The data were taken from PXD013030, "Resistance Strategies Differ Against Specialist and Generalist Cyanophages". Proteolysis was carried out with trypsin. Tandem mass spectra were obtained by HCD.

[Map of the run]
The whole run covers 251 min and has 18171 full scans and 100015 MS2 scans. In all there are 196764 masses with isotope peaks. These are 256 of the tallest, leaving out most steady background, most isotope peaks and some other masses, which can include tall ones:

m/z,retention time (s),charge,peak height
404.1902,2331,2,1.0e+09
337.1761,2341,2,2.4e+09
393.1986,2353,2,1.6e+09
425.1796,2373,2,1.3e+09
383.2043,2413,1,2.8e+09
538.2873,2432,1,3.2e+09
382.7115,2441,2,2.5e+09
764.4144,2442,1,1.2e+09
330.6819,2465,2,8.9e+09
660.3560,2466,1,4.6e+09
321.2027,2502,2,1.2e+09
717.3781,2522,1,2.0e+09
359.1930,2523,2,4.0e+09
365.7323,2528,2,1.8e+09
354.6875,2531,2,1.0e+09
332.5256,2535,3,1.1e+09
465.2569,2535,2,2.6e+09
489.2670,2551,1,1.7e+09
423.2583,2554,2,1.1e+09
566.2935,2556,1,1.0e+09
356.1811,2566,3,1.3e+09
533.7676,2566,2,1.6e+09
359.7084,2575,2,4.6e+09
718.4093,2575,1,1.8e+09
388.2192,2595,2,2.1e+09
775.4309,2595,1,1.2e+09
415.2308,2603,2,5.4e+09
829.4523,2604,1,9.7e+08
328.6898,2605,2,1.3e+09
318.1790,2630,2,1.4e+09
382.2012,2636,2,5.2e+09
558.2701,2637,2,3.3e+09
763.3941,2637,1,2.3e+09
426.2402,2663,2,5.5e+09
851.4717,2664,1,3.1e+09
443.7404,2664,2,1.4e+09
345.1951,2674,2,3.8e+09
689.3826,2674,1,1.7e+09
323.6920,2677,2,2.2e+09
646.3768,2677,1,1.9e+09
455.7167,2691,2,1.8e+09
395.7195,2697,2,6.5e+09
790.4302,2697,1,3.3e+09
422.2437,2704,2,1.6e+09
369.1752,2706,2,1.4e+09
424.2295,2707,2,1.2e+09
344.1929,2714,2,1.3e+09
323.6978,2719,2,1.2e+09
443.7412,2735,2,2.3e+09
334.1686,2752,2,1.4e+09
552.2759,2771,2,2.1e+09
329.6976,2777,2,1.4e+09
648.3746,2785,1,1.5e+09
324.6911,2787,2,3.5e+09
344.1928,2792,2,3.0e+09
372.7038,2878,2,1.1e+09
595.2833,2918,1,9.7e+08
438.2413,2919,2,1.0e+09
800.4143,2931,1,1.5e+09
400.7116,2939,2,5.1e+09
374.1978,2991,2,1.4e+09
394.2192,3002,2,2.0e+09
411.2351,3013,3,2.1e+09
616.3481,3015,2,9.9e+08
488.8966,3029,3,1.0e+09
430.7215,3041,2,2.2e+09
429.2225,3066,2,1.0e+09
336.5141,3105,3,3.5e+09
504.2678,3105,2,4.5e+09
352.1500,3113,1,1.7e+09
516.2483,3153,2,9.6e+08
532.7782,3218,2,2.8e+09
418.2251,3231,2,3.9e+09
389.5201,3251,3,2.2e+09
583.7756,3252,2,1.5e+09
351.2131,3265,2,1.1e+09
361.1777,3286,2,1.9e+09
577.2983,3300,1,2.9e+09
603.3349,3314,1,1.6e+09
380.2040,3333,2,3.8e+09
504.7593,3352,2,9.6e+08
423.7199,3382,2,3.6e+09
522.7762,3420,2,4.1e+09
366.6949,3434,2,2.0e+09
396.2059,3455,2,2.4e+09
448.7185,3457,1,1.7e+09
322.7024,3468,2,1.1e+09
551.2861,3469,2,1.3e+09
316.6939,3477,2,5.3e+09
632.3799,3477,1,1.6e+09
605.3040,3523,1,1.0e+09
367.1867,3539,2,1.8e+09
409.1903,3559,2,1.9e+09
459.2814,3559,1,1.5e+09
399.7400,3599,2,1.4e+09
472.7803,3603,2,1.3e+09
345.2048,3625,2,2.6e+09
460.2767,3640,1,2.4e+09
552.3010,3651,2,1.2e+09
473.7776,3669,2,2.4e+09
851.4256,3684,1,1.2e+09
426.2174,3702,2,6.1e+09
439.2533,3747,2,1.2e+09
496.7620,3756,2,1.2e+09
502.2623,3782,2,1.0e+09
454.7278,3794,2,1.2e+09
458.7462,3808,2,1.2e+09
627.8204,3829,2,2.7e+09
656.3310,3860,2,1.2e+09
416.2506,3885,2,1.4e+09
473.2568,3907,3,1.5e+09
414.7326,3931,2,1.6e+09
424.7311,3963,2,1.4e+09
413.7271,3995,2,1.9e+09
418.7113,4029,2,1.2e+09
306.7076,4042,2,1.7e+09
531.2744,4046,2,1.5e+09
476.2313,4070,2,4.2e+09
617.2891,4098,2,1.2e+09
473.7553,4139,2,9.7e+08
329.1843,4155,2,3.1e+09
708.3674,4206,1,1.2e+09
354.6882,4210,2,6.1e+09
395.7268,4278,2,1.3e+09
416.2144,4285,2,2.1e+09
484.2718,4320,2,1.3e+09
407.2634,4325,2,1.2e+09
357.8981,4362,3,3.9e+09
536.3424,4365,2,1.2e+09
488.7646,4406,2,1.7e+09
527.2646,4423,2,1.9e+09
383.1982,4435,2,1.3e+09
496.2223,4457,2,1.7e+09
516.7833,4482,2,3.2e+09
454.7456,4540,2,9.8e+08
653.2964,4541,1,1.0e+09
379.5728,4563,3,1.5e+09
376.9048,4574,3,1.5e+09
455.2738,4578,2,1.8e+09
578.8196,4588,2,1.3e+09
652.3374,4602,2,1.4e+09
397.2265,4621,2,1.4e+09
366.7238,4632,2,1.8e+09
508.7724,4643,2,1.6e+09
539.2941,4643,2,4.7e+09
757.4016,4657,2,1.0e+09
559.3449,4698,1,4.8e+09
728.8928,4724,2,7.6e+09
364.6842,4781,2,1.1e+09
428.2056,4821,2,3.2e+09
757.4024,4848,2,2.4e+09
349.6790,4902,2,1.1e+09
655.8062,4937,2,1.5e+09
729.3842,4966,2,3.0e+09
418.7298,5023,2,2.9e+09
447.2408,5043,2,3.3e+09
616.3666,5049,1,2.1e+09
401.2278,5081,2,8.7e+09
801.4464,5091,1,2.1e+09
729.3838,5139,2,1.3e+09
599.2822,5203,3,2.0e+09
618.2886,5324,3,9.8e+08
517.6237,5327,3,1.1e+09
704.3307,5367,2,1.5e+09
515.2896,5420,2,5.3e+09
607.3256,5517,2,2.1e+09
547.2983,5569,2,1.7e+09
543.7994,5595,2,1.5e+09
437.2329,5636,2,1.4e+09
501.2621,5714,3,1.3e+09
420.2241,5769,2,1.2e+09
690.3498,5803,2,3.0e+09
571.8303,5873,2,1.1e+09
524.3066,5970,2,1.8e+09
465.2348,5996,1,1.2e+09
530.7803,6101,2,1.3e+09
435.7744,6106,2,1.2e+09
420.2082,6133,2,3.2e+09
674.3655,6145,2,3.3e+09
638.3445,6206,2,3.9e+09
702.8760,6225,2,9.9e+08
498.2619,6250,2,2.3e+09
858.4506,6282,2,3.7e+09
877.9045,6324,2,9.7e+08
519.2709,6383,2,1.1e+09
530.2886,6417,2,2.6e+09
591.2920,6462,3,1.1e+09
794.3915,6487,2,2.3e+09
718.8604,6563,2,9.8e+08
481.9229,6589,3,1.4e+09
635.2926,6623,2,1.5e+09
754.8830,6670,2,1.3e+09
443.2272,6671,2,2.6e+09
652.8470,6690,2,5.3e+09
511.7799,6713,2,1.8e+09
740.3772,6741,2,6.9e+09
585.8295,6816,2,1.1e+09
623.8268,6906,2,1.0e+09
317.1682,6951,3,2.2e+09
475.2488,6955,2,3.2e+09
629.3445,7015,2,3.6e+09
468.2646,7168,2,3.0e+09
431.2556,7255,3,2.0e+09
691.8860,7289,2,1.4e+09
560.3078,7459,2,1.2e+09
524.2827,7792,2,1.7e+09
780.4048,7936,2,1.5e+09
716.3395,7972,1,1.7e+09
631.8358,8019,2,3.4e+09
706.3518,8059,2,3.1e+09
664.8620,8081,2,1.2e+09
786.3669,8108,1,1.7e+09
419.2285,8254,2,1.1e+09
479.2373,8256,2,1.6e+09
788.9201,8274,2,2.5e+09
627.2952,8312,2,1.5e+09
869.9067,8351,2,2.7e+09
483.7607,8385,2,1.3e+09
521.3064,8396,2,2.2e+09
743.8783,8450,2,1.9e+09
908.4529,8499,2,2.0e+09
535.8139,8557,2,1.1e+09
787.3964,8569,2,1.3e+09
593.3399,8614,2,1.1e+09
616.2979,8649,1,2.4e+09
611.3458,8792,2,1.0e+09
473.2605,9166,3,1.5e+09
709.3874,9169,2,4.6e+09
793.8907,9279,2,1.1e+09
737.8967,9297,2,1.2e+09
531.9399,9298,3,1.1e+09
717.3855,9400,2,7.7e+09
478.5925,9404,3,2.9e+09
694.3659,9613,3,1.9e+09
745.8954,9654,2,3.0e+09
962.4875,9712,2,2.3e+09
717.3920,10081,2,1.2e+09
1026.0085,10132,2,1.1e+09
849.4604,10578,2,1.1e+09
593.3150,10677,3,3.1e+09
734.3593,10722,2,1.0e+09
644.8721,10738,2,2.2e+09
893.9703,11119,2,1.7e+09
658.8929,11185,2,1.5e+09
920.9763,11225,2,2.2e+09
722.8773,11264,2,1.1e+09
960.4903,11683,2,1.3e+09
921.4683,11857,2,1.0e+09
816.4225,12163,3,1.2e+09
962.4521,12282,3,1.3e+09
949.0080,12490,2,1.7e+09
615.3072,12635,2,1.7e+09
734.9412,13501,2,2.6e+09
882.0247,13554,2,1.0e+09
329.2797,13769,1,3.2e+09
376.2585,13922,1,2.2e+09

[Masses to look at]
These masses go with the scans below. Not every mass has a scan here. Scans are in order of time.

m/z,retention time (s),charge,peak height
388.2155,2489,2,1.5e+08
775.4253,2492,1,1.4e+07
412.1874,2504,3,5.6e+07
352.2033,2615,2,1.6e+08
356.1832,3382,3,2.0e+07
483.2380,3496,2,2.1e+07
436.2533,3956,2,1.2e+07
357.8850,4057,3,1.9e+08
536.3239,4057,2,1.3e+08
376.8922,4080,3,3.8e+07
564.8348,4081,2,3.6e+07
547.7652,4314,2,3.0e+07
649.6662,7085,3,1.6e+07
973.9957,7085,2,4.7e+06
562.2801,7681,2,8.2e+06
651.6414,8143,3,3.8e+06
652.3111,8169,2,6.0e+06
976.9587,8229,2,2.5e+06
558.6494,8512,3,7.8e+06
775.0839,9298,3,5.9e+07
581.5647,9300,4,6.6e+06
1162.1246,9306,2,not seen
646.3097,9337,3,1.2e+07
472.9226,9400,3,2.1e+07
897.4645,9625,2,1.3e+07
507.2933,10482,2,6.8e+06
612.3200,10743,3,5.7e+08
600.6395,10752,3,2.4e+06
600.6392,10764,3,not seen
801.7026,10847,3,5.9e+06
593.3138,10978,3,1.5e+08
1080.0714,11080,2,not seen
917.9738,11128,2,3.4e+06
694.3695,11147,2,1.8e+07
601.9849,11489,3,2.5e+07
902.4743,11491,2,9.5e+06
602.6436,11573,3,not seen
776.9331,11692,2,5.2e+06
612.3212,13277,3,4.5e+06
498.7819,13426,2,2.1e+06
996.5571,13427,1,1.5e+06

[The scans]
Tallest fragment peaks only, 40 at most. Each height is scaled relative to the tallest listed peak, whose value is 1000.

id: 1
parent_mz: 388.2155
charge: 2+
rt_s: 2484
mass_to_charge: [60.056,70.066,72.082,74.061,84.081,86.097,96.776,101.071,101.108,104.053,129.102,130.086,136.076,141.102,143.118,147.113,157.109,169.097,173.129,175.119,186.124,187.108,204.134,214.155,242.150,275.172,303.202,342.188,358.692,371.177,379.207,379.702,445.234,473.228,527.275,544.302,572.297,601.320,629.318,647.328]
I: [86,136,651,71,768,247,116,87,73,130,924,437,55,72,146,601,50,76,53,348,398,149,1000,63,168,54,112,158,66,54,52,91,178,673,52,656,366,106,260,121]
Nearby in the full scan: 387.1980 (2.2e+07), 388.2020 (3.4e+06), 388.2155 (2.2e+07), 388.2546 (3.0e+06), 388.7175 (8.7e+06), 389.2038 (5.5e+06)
Ions assigned: 147.113 (y1), 204.134 (y2), 303.202 (y3), 342.188 (b4), 473.228 (b5), 572.297 (b6), 629.318 (b7), 129.102 (y1-H2O), 130.086 (y1-NH3), 186.124 (y2-H2O), 187.108 (y2-NH3), 445.234 (a5), 544.302 (a6), 601.320 (a7), 379.207 (prec-H2O++), 379.702 (prec-NH3++), 72.082 (immonium V), 84.081 (immonium K-NH3), 101.108 (immonium K), 104.053 (immonium M)
Match: RGAGMVGK
Reliability: confident

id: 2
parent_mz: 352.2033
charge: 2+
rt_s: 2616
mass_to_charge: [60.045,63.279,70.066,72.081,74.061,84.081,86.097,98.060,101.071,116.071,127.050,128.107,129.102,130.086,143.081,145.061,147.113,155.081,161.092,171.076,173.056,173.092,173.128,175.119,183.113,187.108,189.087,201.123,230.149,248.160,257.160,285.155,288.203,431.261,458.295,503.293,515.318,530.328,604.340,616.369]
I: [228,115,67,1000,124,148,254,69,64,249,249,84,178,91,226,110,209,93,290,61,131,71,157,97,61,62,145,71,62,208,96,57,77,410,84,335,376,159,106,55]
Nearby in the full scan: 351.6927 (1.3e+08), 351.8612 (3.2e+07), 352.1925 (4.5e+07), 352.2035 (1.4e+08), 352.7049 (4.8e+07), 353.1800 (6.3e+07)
Ions assigned: 147.113 (y1), 248.160 (y2), 458.295 (y4), 515.318 (y5), 616.369 (y6), 189.087 (b2), 129.102 (y1-H2O), 130.086 (y1-NH3), 230.149 (y2-H2O), 171.076 (b2-H2O), 60.045 (a1), 161.092 (a2), 70.066 (immonium P), 74.061 (immonium T), 84.081 (immonium K-NH3), 86.097 (immonium L/I)
Match: STGPITK
Reliability: confident

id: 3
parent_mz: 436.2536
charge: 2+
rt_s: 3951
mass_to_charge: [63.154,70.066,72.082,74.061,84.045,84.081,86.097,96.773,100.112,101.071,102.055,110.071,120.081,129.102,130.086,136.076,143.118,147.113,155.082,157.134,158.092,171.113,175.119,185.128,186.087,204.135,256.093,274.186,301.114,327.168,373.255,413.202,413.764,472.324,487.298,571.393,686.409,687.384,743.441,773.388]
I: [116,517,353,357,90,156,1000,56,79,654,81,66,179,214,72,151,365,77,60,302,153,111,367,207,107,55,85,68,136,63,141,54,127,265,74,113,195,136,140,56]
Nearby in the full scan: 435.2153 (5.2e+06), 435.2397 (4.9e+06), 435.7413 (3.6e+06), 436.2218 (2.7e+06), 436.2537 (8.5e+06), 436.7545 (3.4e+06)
Ions assigned: 175.119 (y1), 274.186 (y2), 373.255 (y3), 472.324 (y4), 571.393 (y5), 743.441 (y7), 186.087 (b2), 301.114 (b3), 101.071 (a1), 158.092 (a2), 72.082 (immonium V)
Match: [+57.0215]-AGDVVVVR
Reliability: probable

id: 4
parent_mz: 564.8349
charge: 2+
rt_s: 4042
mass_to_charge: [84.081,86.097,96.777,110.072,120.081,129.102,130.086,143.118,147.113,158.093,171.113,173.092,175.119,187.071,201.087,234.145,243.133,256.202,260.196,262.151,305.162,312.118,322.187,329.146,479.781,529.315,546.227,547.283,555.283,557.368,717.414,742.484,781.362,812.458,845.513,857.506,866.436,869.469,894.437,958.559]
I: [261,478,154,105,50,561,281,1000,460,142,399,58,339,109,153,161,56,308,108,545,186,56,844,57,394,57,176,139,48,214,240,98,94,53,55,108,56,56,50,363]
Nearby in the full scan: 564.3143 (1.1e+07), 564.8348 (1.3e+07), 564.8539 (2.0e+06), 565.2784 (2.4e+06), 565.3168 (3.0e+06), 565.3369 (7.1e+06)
Ions assigned: 147.113 (y1), 260.196 (y2), 557.368 (y5), 742.484 (y6), 857.506 (y7), 958.559 (y8), 479.781 (y8++), 529.315 (y9++), 171.113 (b2), 869.469 (b8), 129.102 (y1-H2O), 130.086 (y1-NH3), 555.283 (b5-NH3), 143.118 (a2), 84.081 (immonium K-NH3), 86.097 (immonium L/I)
Match: AVTDK[+57.0215]PSIIK
Reliability: likely

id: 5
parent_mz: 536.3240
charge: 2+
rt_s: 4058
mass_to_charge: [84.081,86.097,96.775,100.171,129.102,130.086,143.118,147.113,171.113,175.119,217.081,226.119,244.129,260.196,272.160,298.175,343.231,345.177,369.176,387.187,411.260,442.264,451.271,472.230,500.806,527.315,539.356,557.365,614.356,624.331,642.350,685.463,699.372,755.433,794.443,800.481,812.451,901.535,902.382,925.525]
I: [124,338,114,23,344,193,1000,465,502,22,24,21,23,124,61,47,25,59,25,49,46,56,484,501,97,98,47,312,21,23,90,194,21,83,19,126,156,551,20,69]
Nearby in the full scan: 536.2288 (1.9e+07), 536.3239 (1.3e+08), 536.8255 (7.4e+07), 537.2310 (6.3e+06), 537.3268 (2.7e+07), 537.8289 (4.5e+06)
Ions assigned: 147.113 (y1), 260.196 (y2), 557.365 (y5), 685.463 (y6), 343.231 (y6++), 800.481 (y7), 901.535 (y8), 451.271 (y8++), 500.806 (y9++), 171.113 (b2), 272.160 (b3), 387.187 (b4), 699.372 (b7), 812.451 (b8), 129.102 (y1-H2O), 130.086 (y1-NH3), 539.356 (y5-H2O), 442.264 (y8-H2O++), 369.176 (b4-H2O), 794.443 (b8-H2O), 143.118 (a2), 527.315 (prec-H2O++), 217.081 (int TD), 244.129 (int DK), 298.175 (int PSI), 345.177 (int TDK), 411.260 (int PSII), 84.081 (immonium K-NH3), 86.097 (immonium L/I)
Match: AVTDKPSIIK
Reliability: confident

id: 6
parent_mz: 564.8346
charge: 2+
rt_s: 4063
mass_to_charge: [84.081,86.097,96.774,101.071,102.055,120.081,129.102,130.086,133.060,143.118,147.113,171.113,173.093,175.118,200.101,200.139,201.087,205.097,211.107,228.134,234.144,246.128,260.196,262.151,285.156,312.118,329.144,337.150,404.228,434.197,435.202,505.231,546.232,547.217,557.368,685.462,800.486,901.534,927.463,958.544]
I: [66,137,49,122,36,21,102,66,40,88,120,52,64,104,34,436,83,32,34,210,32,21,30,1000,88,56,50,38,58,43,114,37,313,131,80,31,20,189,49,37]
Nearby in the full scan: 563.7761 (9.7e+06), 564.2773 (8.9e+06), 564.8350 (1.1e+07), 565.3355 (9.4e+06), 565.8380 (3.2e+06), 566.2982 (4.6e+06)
Against scan 5, the neutral mass is about 57.02 Da heavier. Shared peaks include that scan's y1, y2, y5, y6, y7 and y8. Moved by the same mass: that scan's b2 to 228.134.
Ions assigned: 147.113 (y1), 260.196 (y2), 557.368 (y5), 685.462 (y6), 800.486 (y7), 901.534 (y8), 228.134 (b2), 129.102 (y1-H2O), 130.086 (y1-NH3), 101.071 (a1), 200.139 (a2), 84.081 (immonium K-NH3), 86.097 (immonium L/I)
Match: [+57.0215]-AVTDKPSIIK
Reliability: likely

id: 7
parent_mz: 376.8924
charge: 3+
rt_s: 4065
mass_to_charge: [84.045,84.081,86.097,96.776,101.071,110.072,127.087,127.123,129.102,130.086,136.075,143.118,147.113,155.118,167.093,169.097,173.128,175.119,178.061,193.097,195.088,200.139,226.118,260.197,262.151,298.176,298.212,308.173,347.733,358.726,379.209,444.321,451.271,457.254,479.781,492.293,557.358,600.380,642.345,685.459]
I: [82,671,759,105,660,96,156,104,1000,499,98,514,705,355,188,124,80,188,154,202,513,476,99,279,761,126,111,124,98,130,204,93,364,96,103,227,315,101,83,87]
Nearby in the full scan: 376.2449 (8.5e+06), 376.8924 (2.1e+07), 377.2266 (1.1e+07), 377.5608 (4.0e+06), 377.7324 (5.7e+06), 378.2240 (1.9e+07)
Relative to scan 5, this peptide measures about 57.02 Da heavier. Shared peaks include that scan's y1, y2, y6 and y8++.
Ions assigned: 147.113 (y1), 260.197 (y2), 685.459 (y6), 451.271 (y8++), 129.102 (y1-H2O), 130.086 (y1-NH3), 492.293 (y9-NH3++), 101.071 (a1), 200.139 (a2), 298.176 (int PSI), 84.081 (immonium K-NH3), 86.097 (immonium L/I)
Match: [+57.0215]-AVTDKPSIIK
Reliability: likely

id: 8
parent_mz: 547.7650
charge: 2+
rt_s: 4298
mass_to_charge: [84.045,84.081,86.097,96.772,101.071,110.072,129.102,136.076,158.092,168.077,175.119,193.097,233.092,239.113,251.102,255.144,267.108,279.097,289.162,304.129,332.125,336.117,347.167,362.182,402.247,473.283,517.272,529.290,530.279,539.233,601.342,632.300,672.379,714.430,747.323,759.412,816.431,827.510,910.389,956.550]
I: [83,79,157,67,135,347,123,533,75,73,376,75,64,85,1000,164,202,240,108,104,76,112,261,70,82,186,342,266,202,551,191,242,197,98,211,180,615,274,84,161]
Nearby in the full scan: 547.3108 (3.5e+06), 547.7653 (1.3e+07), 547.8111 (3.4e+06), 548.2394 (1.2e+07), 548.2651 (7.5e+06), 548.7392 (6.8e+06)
Ions assigned: 175.119 (y1), 289.162 (y2), 402.247 (y3), 473.283 (y4), 601.342 (y5), 672.379 (y6), 759.412 (y7), 816.431 (y8), 279.097 (b2), 336.117 (b3), 158.092 (y1-NH3), 251.102 (a2), 84.045 (immonium Q-NH3), 86.097 (immonium L/I), 101.071 (immonium Q), 136.076 (immonium Y)
Match: DYGSAQALNR
Reliability: confident
Further peaks fit a co-eluting peptide: QGYDDGLGDR (2+), giving 347.167 (y3), 517.272 (y5), 632.300 (y6), 747.323 (y7), 910.389 (y8)

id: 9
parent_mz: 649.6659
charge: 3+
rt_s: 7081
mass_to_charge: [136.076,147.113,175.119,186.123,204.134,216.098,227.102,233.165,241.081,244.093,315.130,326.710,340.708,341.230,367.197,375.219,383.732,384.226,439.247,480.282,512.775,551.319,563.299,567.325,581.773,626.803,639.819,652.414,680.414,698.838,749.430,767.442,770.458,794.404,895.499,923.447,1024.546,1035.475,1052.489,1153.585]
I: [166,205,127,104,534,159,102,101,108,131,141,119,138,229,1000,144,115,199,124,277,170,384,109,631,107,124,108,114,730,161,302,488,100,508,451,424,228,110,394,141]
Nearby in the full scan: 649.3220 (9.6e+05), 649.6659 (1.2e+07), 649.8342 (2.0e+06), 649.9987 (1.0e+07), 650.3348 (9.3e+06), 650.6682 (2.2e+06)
Ions assigned: 147.113 (y1), 204.134 (y2), 367.197 (y3), 480.282 (y4), 551.319 (y5), 794.404 (y7), 923.447 (y8), 1052.489 (y9), 341.230 (b3), 567.325 (b5), 680.414 (b6), 340.708 (b6++), 767.442 (b7), 384.226 (b7++), 895.499 (b8), 1024.546 (b9), 512.775 (b9++), 1153.585 (b10), 698.838 (b12++), 186.123 (y2-H2O), 581.773 (y10-H2O++), 749.430 (b7-H2O), 375.219 (b7-H2O++), 439.247 (b8-H2O++), 652.414 (a6), 216.098 (int SQ), 227.102 (int PE), 244.093 (int EN), 315.130 (int NEA), 136.076 (immonium Y)
Match: LARPELSQEENEAIYGK
Reliability: confident

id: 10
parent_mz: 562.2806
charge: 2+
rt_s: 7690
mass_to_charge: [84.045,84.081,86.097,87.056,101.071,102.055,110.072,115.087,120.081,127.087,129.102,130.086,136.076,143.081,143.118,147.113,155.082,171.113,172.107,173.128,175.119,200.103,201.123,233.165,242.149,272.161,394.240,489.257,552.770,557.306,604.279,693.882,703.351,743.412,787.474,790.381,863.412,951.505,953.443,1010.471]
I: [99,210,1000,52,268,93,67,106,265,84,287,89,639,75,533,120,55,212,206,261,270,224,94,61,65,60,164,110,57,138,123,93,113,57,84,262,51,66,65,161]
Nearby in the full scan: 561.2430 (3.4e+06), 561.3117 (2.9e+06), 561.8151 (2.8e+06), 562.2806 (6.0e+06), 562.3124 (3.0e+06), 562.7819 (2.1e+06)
Ions assigned: 175.119 (y1), 489.257 (y3), 604.279 (y4), 703.351 (y5), 790.381 (y6), 953.443 (y7), 1010.471 (y8), 171.113 (b2), 143.118 (a2), 84.045 (immonium Q-NH3), 86.097 (immonium L/I), 101.071 (immonium Q), 136.076 (immonium Y)
Match: LGYSVDWQR
Reliability: confident

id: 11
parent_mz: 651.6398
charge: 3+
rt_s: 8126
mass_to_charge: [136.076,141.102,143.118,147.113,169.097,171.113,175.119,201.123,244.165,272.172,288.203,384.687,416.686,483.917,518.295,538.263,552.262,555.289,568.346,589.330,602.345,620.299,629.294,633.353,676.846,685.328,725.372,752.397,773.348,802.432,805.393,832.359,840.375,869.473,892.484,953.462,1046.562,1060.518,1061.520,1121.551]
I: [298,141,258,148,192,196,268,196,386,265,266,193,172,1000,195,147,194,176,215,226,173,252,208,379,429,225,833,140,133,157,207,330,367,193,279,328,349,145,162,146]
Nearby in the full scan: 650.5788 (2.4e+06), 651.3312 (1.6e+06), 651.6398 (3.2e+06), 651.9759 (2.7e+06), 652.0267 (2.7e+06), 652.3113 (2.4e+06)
Ions assigned: 147.113 (y1), 840.375 (y8), 953.462 (y9), 1121.551 (y11), 538.263 (b5), 685.328 (b6), 832.359 (b7), 416.686 (b7++)
Match: ATHDIFM[+15.9949]PALSSTMTEGK
Reliability: probable

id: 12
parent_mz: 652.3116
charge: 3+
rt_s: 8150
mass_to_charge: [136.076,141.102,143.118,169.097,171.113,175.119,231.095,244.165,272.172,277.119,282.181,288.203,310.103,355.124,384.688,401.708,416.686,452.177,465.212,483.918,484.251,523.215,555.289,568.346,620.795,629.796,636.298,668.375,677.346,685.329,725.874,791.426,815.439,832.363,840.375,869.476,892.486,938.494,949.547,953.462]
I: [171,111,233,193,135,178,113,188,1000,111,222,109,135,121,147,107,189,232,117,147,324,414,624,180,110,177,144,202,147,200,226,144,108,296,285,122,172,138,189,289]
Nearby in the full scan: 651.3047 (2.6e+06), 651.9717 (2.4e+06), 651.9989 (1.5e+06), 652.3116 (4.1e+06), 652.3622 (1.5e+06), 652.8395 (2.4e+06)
Ions assigned: 840.375 (y8), 953.462 (y9), 685.329 (b6), 832.363 (b7), 416.686 (b7++), 465.212 (b8++)
Match: ATHDIFM[+15.9949]PALSSTMTEGK picked at isotope +2
Reliability: likely

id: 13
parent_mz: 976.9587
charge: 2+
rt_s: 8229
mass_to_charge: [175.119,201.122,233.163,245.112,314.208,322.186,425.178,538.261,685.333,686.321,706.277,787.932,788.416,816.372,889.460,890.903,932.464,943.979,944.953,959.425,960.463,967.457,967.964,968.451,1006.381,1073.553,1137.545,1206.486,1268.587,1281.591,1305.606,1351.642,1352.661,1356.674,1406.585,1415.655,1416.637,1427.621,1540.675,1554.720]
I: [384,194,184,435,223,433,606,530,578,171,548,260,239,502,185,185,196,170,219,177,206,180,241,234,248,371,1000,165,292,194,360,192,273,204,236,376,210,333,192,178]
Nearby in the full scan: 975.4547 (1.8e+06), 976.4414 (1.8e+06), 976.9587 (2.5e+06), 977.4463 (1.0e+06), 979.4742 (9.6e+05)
Ions assigned: 1137.545 (y11), 1268.587 (y12), 1415.655 (y13), 425.178 (b4), 538.261 (b5), 685.333 (b6), 816.372 (b7), 1073.553 (y11-CH4SO), 944.953 (prec-CH4SO++), 968.451 (prec-NH3++)
Match: ATHDIFMPALSSTM[+15.9949]TEGK
Reliability: probable

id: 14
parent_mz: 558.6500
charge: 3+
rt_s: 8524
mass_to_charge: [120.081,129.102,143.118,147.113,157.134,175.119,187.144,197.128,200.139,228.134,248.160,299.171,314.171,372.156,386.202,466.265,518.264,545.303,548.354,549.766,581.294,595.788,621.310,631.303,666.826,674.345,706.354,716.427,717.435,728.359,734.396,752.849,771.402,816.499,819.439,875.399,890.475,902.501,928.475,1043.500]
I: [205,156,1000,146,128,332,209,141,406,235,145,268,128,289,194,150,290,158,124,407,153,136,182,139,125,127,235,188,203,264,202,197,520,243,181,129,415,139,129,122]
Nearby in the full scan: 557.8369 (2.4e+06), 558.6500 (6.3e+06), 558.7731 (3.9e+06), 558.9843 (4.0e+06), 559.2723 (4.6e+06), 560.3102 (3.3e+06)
Ions assigned: 175.119 (y1), 545.303 (y4), 674.345 (y5), 771.402 (y6), 386.202 (y6++), 548.354 (b5), 157.134 (a2)
Match: LALHLLNQPEEQIR
Reliability: probable

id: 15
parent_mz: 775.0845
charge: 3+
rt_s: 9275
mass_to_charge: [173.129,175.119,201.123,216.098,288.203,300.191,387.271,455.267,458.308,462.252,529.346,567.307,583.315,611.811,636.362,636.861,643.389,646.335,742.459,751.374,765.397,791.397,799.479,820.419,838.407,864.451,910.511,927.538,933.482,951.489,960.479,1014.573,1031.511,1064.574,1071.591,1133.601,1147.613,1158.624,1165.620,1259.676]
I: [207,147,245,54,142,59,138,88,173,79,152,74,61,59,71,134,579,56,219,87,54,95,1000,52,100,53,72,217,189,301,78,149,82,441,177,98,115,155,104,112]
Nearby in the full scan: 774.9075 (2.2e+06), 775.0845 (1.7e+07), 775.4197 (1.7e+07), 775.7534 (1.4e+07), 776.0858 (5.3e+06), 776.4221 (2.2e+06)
Ions assigned: 175.119 (y1), 288.203 (y2), 387.271 (y3), 458.308 (y4), 529.346 (y5), 643.389 (y6), 742.459 (y7), 799.479 (y8), 927.538 (y9), 1014.573 (y10), 1071.591 (y11), 1158.624 (y12), 1259.676 (y13), 201.123 (b2), 300.191 (b3), 751.374 (b7), 838.407 (b8), 951.489 (b9), 1064.574 (b10), 1165.620 (b11), 583.315 (b11++), 791.397 (b16++), 910.511 (y9-NH3), 1147.613 (b11-H2O), 646.335 (b13-H2O++), 960.479 (b20-NH3++), 173.129 (a2), 216.098 (int SQ)
Match: SLVQEGHSLITSGSQGVNAAVIR
Reliability: confident

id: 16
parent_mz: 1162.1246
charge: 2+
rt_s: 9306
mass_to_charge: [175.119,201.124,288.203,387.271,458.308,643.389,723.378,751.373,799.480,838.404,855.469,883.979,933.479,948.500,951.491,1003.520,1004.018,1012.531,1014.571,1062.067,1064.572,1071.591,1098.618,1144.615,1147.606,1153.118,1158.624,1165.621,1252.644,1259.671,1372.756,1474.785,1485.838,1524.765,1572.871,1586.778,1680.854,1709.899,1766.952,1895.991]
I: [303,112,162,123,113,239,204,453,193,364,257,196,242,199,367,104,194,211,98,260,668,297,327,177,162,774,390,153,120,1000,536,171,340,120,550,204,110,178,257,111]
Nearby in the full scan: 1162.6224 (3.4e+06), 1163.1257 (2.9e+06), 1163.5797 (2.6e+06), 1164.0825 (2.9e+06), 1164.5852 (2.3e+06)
Same neutral mass as scan 15, in a different charge state. Shared peaks include scan 15's y3, y4, y6, y8, y10, y11, y12 and y13.
Ions assigned: 175.119 (y1), 288.203 (y2), 387.271 (y3), 458.308 (y4), 643.389 (y6), 799.480 (y8), 1014.571 (y10), 1071.591 (y11), 1158.624 (y12), 1259.671 (y13), 1372.756 (y14), 1485.838 (y15), 1572.871 (y16), 855.469 (y17++), 1766.952 (y18), 883.979 (y18++), 1895.991 (y19), 948.500 (y19++), 1012.531 (y20++), 1062.067 (y21++), 201.124 (b2), 751.373 (b7), 838.404 (b8), 951.491 (b9), 1064.572 (b10), 1165.621 (b11), 1252.644 (b12), 1524.765 (b15), 1680.854 (b17), 933.479 (b19++), 1003.520 (y20-H2O++), 1004.018 (y20-NH3++), 1147.606 (b11-H2O), 723.378 (a7), 1153.118 (prec-H2O++)
Match: SLVQEGHSLITSGSQGVNAAVIR
Reliability: confident

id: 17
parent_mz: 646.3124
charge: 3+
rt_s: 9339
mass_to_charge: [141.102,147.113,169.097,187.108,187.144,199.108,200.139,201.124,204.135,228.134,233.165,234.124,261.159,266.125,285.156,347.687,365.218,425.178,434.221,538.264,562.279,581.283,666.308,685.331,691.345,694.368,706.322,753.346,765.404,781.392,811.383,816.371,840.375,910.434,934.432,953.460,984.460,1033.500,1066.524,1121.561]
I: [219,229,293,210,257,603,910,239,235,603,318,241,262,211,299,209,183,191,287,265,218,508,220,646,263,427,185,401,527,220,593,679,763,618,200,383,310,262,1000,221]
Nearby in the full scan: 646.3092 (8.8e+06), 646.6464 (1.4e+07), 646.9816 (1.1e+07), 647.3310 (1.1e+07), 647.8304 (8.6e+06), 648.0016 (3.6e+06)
Relative to scan 11, the neutral mass is about 15.98 Da lighter. Shared peaks include that scan's b5, b6, y1, y8 and y9. Shifted by that mass: scan 11's b7 to 816.371.
Ions assigned: 147.113 (y1), 204.135 (y2), 434.221 (y4), 666.308 (y6), 753.346 (y7), 840.375 (y8), 953.460 (y9), 425.178 (b4), 538.264 (b5), 685.331 (b6), 816.371 (b7), 984.460 (b9), 187.108 (y2-NH3)
Match: ATHDIFMPALSSTMTEGK
Reliability: confident

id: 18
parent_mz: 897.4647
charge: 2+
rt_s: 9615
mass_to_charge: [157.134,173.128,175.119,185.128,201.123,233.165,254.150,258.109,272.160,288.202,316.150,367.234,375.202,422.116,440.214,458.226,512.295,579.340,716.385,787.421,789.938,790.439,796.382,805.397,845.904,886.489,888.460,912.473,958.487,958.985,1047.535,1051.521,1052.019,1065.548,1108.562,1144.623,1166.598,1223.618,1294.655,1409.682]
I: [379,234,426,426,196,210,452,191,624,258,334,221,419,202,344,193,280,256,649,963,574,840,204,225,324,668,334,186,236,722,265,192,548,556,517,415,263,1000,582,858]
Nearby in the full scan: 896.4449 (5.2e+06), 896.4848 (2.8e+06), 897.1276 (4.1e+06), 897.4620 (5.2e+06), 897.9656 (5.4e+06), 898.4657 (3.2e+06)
Ions assigned: -
Match: unknown

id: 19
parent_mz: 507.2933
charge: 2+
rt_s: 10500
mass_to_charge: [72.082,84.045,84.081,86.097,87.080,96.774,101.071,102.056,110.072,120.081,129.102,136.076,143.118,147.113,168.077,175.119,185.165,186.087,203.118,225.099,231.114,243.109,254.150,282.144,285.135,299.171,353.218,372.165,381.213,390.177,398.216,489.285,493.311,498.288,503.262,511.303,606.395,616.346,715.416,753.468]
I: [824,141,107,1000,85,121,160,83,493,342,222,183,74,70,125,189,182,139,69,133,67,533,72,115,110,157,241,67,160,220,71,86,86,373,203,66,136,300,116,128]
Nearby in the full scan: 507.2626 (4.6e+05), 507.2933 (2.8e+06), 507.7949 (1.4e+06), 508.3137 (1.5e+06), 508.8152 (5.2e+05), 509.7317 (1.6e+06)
Ions assigned: 243.109 (y2), 390.177 (y3), 503.262 (y4), 616.346 (y5), 715.416 (y6), 186.087 (b2), 299.171 (b3), 225.099 (y2-H2O), 372.165 (y3-H2O), 168.077 (b2-H2O), 282.144 (b3-NH3), 381.213 (b4-NH3), 493.311 (b5-H2O), 606.395 (b6-H2O), 753.468 (b7-H2O), 101.071 (a1), 498.288 (prec-H2O++), 285.135 (int FH), 398.216 (int LFH), 511.303 (int LLFH), 72.082 (immonium V), 84.045 (immonium Q-NH3), 86.097 (immonium L/I), 110.072 (immonium H), 120.081 (immonium F)
Match: QGLVLLFHS
Reliability: confident

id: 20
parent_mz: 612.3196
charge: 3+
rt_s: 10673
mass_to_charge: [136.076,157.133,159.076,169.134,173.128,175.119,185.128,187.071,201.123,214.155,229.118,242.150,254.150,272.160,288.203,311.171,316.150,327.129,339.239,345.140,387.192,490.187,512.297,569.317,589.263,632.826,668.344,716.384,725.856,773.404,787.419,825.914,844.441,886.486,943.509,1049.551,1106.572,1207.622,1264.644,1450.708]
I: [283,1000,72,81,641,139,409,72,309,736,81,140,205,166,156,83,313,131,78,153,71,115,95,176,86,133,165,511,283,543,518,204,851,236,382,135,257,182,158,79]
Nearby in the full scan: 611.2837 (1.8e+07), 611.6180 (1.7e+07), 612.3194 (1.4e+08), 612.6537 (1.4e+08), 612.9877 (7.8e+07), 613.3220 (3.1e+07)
Ions assigned: 175.119 (y1), 288.203 (y2), 569.317 (y4), 716.384 (y5), 773.404 (y6), 844.441 (y7), 943.509 (y8), 1106.572 (y9), 1207.622 (y10), 1264.644 (y11), 632.826 (y11++), 668.344 (y12++), 1450.708 (y13), 725.856 (y13++), 825.914 (y15++), 185.128 (b2), 272.160 (b3), 254.150 (b3-H2O), 157.133 (a2), 159.076 (int GT), 173.128 (int LS-CO), 187.071 (int DA), 201.123 (int LS), 229.118 (int ID), 316.150 (int SID), 345.140 (int DAGT), 136.076 (immonium Y)
Match: ALSIDAGTYVAGFSH[+57.0215]LR
Reliability: likely

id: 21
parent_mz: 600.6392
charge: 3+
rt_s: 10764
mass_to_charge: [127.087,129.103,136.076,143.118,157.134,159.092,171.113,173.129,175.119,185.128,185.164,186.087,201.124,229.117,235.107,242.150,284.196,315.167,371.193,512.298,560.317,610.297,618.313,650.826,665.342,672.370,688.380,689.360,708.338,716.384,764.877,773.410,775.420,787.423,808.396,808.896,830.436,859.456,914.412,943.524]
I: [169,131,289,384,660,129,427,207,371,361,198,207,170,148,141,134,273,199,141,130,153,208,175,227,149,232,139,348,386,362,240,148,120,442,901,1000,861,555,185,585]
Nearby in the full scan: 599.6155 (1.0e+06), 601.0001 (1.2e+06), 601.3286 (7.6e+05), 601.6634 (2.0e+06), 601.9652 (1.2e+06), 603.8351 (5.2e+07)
Ions assigned: 175.119 (y1), 512.298 (y4), 716.384 (y6), 787.423 (y7), 708.338 (y13++), 764.877 (y14++), 808.396 (y15++), 185.128 (b2), 157.134 (a2), 136.076 (immonium Y), 808.896 (y15++ isotope)
Match: ALSIDAGTYVAGFSHLR with a sodium ion in place of a proton (+21.982 Da); the site is not settled
Reliability: probable

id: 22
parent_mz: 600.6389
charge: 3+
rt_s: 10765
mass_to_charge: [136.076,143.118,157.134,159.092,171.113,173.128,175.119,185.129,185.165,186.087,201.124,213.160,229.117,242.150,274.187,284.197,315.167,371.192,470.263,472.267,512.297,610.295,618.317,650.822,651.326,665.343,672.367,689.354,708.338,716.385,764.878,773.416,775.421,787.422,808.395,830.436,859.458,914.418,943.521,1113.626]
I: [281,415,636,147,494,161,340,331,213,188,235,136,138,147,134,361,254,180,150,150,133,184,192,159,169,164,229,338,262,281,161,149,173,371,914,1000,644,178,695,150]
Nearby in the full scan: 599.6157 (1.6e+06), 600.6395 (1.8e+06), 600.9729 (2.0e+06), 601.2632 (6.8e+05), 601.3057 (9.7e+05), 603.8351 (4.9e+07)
Same precursor as scan 21 and at about the same time. Shared peaks include that scan's b2, y1, y4, y6, y7, y13++, y14++ and y15++.
Ions assigned: 175.119 (y1), 512.297 (y4), 716.385 (y6), 787.422 (y7), 708.338 (y13++), 764.878 (y14++), 808.395 (y15++), 185.129 (b2), 914.418 (b9), 157.134 (a2), 136.076 (immonium Y)
Match: ALSIDAGTYVAGFSHLR with a sodium ion in place of a proton (+21.982 Da) (unlocalised)
Reliability: probable

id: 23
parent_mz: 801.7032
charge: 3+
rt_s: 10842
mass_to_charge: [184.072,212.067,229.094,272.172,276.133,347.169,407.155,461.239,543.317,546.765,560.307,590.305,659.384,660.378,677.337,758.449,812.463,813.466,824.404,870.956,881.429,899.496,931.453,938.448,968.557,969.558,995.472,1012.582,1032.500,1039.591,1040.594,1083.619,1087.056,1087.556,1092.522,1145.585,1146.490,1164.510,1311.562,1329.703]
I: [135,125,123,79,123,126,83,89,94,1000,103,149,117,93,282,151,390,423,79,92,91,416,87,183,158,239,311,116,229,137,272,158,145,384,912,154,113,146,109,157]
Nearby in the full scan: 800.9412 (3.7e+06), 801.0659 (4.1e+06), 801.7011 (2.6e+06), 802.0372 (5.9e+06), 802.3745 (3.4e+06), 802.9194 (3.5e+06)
Ions assigned: 272.172 (y2), 590.305 (y6), 677.337 (y7), 824.404 (y8), 881.429 (y9), 938.448 (y10), 995.472 (y11), 1092.522 (y12), 546.765 (y12++), 1164.510 (b14), 1311.562 (b15), 1146.490 (b14-H2O), 229.094 (int GGGG), 276.133 (int FQ)
Match: FGGPAGGGGFQSSGFPGGGFSGGGFPR
Reliability: probable
Further peaks fit a co-eluting peptide: YGADIALPLDQLSAR (2+), giving 407.155 (b4), 899.496 (y8), 1012.582 (y9), 1083.619 (y10)

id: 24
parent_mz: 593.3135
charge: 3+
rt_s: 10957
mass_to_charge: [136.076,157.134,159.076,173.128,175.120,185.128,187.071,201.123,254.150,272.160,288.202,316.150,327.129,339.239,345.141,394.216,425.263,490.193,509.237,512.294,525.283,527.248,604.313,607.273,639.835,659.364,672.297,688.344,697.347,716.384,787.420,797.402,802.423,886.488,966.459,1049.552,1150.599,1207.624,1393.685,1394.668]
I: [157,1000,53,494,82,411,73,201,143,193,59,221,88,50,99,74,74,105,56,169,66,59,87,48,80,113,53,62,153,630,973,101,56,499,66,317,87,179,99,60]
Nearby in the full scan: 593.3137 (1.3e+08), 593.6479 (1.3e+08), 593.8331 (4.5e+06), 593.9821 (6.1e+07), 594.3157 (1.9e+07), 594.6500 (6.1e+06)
Compared with scan 22, the neutral mass is about 21.98 Da lighter. The peaks in common include that scan's b2, y1, y4, y6 and y7. Shifted by that mass, divided by the ion's charge: scan 22's y13++ to 697.347, y15++ to 797.402.
Ions assigned: 175.120 (y1), 288.202 (y2), 425.263 (y3), 512.294 (y4), 659.364 (y5), 716.384 (y6), 787.420 (y7), 394.216 (y7++), 886.488 (y8), 1049.552 (y9), 525.283 (y9++), 1150.599 (y10), 1207.624 (y11), 604.313 (y11++), 639.835 (y12++), 1393.685 (y13), 697.347 (y13++), 797.402 (y15++), 185.128 (b2), 272.160 (b3), 688.344 (y13-H2O++), 254.150 (b3-H2O), 157.134 (a2), 159.076 (int GT), 173.128 (int LS-CO), 187.071 (int DA), 201.123 (int LS), 316.150 (int SID), 345.141 (int DAGT), 136.076 (immonium Y)
Match: ALSIDAGTYVAGFSHLR
Reliability: confident

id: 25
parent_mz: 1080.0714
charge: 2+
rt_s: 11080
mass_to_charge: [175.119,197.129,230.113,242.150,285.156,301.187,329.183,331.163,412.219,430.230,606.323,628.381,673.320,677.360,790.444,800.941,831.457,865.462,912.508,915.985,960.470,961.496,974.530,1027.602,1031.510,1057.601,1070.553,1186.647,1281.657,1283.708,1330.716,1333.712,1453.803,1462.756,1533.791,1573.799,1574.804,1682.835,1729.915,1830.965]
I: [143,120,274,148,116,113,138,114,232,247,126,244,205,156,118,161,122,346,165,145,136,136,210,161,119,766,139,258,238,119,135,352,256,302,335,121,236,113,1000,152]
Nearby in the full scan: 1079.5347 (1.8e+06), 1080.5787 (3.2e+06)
Ions assigned: 175.119 (y1), 606.323 (y6), 677.360 (y7), 790.444 (y8), 1057.601 (y11), 1186.647 (y12), 1333.712 (y13), 1462.756 (y14), 1533.791 (y15), 1729.915 (y17), 865.462 (y17++), 1830.965 (y18), 915.985 (y18++), 230.113 (b3), 329.183 (b4), 430.230 (b5), 412.219 (b5-H2O), 301.187 (a4), 197.129 (int PV), 242.150 (int LAG), 673.320 (int PVAEFE)
Match: TGAVTPVAEFEPVALAGTSVSR
Reliability: confident

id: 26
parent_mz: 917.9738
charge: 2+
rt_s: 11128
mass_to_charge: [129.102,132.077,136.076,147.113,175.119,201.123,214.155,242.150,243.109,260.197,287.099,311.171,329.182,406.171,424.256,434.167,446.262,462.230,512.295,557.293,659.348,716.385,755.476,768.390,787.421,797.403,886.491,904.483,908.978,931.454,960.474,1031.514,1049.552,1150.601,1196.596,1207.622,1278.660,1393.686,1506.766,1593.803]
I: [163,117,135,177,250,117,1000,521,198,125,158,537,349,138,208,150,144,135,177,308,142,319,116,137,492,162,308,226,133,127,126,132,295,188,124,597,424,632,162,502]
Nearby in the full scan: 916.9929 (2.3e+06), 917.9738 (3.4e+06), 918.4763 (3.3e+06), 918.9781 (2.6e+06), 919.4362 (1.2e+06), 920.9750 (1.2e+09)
Compared with scan 24, the neutral mass is about 57.01 Da heavier. Recurring here: scan 24's y6, y7, y8, y9, y10, y11, y13 and y15++. Moved by the same mass: that scan's b2 to 242.150, b3 to 329.182.
Ions assigned: 175.119 (y1), 512.295 (y4), 716.385 (y6), 787.421 (y7), 886.491 (y8), 1049.552 (y9), 1150.601 (y10), 1207.622 (y11), 1278.660 (y12), 1393.686 (y13), 1506.766 (y14), 1593.803 (y15), 797.403 (y15++), 242.150 (b2), 329.182 (b3), 557.293 (b5), 311.171 (b3-H2O), 424.256 (b4-H2O), 768.390 (b8-H2O), 931.454 (b9-H2O), 214.155 (a2), 908.978 (prec-H2O++), 201.123 (int LS), 136.076 (immonium Y)
Match: [+57.0215]-ALSIDAGTYVAGFSHLR
Reliability: possible

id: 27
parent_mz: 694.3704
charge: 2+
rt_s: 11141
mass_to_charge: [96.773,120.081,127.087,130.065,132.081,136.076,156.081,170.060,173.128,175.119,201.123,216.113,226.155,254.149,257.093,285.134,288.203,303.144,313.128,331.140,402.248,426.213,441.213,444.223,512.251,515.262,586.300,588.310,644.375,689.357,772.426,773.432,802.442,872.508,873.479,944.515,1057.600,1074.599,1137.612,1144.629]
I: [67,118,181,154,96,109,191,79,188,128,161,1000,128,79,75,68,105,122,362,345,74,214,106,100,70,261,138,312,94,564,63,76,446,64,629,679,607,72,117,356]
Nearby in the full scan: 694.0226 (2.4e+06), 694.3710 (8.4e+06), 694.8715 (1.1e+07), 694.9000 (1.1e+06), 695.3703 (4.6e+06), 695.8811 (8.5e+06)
Ions assigned: 175.119 (y1), 402.248 (y3), 588.310 (y5), 689.357 (y6), 802.442 (y7), 873.479 (y8), 944.515 (y9), 1057.600 (y10), 1144.629 (y11), 331.140 (b2), 444.223 (b3), 515.262 (b4), 586.300 (b5), 313.128 (b2-H2O), 426.213 (b3-H2O), 216.113 (a1), 303.144 (a2), 173.128 (int SL-CO), 201.123 (int SL)
Match: [+57.0215]-WSLAALTGEVQR
Reliability: probable

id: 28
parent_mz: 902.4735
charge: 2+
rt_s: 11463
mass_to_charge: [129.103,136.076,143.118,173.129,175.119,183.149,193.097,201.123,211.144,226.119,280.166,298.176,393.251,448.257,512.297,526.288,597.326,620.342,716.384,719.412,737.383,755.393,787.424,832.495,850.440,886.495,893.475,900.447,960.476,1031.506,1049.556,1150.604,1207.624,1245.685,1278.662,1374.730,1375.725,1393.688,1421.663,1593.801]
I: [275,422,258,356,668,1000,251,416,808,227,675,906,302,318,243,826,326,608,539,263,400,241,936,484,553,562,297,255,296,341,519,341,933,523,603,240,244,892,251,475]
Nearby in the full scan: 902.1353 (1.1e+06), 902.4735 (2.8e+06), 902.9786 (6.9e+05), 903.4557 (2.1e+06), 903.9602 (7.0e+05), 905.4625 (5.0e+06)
Compared with scan 24, this peptide measures about 26.01 Da heavier. Shared peaks include that scan's y4, y6, y7, y8, y9, y10, y11 and y13. Moved by the same mass: that scan's b2 to 211.144, b3 to 298.176.
Ions assigned: 175.119 (y1), 512.297 (y4), 716.384 (y6), 787.424 (y7), 886.495 (y8), 1049.556 (y9), 1150.604 (y10), 1207.624 (y11), 1278.662 (y12), 1393.688 (y13), 1593.801 (y15), 211.144 (b2), 298.176 (b3), 526.288 (b5), 597.326 (b6), 755.393 (b8), 280.166 (b3-H2O), 393.251 (b4-H2O), 737.383 (b8-H2O), 900.447 (b9-H2O), 183.149 (a2), 893.475 (prec-H2O++), 173.129 (int LS-CO), 201.123 (int LS), 136.076 (immonium Y)
Match: [+26.0157]-ALSIDAGTYVAGFSHLR
Reliability: probable

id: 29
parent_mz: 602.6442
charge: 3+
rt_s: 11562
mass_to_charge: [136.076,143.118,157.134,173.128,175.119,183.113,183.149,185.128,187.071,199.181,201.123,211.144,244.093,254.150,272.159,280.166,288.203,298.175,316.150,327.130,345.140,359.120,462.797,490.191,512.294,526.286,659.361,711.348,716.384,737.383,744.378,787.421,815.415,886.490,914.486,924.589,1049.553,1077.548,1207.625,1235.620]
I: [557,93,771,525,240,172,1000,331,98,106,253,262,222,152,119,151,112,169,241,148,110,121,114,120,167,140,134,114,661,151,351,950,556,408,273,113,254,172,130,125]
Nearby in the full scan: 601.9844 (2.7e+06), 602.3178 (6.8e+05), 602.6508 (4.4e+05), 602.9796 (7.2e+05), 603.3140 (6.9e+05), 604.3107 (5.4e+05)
Compared with scan 24, this peptide measures about 27.99 Da heavier. Shared peaks include scan 24's y1, y2, y4, y5, y6, y7, y8 and y9. Shifted by that mass, divided by the ion's charge: that scan's y11 to 1235.620, y13++ to 711.348.
Ions assigned: 175.119 (y1), 288.203 (y2), 512.294 (y4), 659.361 (y5), 716.384 (y6), 787.421 (y7), 886.490 (y8), 1049.553 (y9), 1235.620 (y11), 711.348 (y13++), 185.128 (b2), 272.159 (b3), 254.150 (b3-H2O), 157.134 (a2), 173.128 (int LS-CO), 183.113 (int LS-H2O), 187.071 (int DA), 201.123 (int LS), 244.093 (int DAG), 316.150 (int SID), 136.076 (immonium Y)
Match: ALSIDAGT[+27.9949]YVAGFSHLR
Reliability: likely

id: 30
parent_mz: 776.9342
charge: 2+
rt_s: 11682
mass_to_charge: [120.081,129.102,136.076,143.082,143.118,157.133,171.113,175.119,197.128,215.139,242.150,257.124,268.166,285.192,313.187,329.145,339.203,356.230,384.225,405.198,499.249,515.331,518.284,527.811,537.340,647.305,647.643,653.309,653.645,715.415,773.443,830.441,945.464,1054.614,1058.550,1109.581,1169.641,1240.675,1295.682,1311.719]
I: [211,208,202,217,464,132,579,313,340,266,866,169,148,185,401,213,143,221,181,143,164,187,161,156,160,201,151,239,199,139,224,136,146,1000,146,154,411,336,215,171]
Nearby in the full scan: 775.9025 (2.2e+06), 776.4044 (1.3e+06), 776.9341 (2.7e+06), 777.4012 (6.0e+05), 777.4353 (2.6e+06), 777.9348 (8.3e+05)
Ions assigned: 405.198 (y3), 518.284 (y4), 773.443 (y7), 1054.614 (y10), 527.811 (y10++), 1169.641 (y11), 1240.675 (y12), 1311.719 (y13), 171.113 (b2), 242.150 (b3), 313.187 (b4), 384.225 (b5), 499.249 (b6), 143.118 (a2), 285.192 (a4), 356.230 (a5), 143.082 (int AA), 329.145 (int AAAD), 537.340 (int PAIAAL)
Match: GLAAADPAIAALIEKE
Reliability: confident

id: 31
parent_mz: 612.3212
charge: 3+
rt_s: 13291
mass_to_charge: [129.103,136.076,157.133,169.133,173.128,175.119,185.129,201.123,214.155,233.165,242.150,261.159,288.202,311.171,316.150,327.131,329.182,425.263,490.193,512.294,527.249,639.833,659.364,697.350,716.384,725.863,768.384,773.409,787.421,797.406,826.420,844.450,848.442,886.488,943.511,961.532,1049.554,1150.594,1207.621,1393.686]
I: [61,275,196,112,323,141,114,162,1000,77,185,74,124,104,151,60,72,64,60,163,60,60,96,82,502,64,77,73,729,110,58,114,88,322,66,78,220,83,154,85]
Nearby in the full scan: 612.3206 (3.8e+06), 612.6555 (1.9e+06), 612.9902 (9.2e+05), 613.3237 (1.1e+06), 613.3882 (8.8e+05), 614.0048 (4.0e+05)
Against scan 24, this peptide measures about 57.02 Da heavier. Shared peaks include that scan's y8, y9, y10, y11, y12++, y13, y13++ and y15++. Shifted by that mass: that scan's b2 to 242.150, b3 to 329.182.
Ions assigned: 175.119 (y1), 288.202 (y2), 425.263 (y3), 512.294 (y4), 659.364 (y5), 716.384 (y6), 787.421 (y7), 886.488 (y8), 1049.554 (y9), 1150.594 (y10), 1207.621 (y11), 639.833 (y12++), 1393.686 (y13), 697.350 (y13++), 797.406 (y15++), 242.150 (b2), 329.182 (b3), 311.171 (b3-H2O), 768.384 (b8-H2O), 214.155 (a2), 173.128 (int LS-CO), 201.123 (int LS), 316.150 (int SID), 136.076 (immonium Y)
Match: [+57.0215]-ALSIDAGTYVAGFSHLR
Reliability: likely

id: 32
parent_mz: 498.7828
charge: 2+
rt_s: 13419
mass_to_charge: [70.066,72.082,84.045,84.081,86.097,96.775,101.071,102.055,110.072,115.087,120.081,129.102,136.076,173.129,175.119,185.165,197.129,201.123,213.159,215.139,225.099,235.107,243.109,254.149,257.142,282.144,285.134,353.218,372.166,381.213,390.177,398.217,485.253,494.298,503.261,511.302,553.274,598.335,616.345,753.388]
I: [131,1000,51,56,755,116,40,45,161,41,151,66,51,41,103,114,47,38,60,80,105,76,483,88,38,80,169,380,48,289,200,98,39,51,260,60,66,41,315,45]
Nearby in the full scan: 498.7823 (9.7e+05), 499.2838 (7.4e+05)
Compared with scan 19, this peptide measures about 17.02 Da lighter. The peaks in common include scan 19's y2, y3, y4 and y5. Shifted by that mass: scan 19's b3 to 282.144.
Ions assigned: 243.109 (y2), 390.177 (y3), 503.261 (y4), 616.345 (y5), 282.144 (b3), 381.213 (b4), 494.298 (b5), 225.099 (y2-H2O), 372.166 (y3-H2O), 485.253 (y4-H2O), 598.335 (y5-H2O), 84.045 (a1), 254.149 (a3), 353.218 (a4), 185.165 (int LV-CO), 213.159 (int LV), 257.142 (int FH-CO), 285.134 (int FH), 398.217 (int LFH), 511.302 (int LLFH), 72.082 (immonium V), 86.097 (immonium L/I), 101.071 (immonium Q), 110.072 (immonium H), 120.081 (immonium F)
Match: [-17.0265]-QGLVLLFHS
Reliability: probable

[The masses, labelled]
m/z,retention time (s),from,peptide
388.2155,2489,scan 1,RGAGMVGK
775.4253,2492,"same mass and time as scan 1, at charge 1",RGAGMVGK
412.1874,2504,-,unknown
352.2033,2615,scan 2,STGPITK
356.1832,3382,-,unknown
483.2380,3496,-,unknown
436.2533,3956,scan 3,[+57.0215]-AGDVVVVR
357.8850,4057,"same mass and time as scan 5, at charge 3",AVTDKPSIIK
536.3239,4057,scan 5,AVTDKPSIIK
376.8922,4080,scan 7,[+57.0215]-AVTDKPSIIK (uncertain)
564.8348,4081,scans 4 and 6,AVTDK[+57.0215]PSIIK (uncertain)
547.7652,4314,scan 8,DYGSAQALNR
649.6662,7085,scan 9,LARPELSQEENEAIYGK
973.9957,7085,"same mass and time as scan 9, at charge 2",LARPELSQEENEAIYGK
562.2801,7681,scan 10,LGYSVDWQR
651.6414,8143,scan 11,ATHDIFM[+15.9949]PALSSTMTEGK
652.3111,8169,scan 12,ATHDIFM[+15.9949]PALSSTMTEGK picked at isotope +2 (uncertain)
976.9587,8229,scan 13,ATHDIFMPALSSTM[+15.9949]TEGK
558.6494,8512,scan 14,LALHLLNQPEEQIR
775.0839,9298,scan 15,SLVQEGHSLITSGSQGVNAAVIR
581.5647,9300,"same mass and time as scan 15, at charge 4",SLVQEGHSLITSGSQGVNAAVIR
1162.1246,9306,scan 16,SLVQEGHSLITSGSQGVNAAVIR
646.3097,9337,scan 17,ATHDIFMPALSSTMTEGK
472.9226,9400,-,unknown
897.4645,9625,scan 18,unknown
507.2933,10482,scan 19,QGLVLLFHS
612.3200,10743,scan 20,ALSIDAGTYVAGFSH[+57.0215]LR (uncertain)
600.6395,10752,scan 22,ALSIDAGTYVAGFSHLR + a sodium ion in place of a proton (+21.982 Da) (site open)
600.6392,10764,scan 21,"ALSIDAGTYVAGFSHLR plus a sodium ion in place of a proton (+21.982 Da), site not determined"
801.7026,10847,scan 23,FGGPAGGGGFQSSGFPGGGFSGGGFPR
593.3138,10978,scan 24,ALSIDAGTYVAGFSHLR
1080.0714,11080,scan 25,TGAVTPVAEFEPVALAGTSVSR
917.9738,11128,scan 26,[+57.0215]-ALSIDAGTYVAGFSHLR (uncertain)
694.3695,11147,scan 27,[+57.0215]-WSLAALTGEVQR
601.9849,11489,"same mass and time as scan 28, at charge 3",[+26.0157]-ALSIDAGTYVAGFSHLR
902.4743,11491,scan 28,[+26.0157]-ALSIDAGTYVAGFSHLR
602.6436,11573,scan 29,ALSIDAGT[+27.9949]YVAGFSHLR (uncertain)
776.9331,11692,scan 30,GLAAADPAIAALIEKE
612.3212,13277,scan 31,[+57.0215]-ALSIDAGTYVAGFSHLR (uncertain)
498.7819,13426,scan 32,[-17.0265]-QGLVLLFHS
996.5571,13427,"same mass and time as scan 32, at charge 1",[-17.0265]-QGLVLLFHS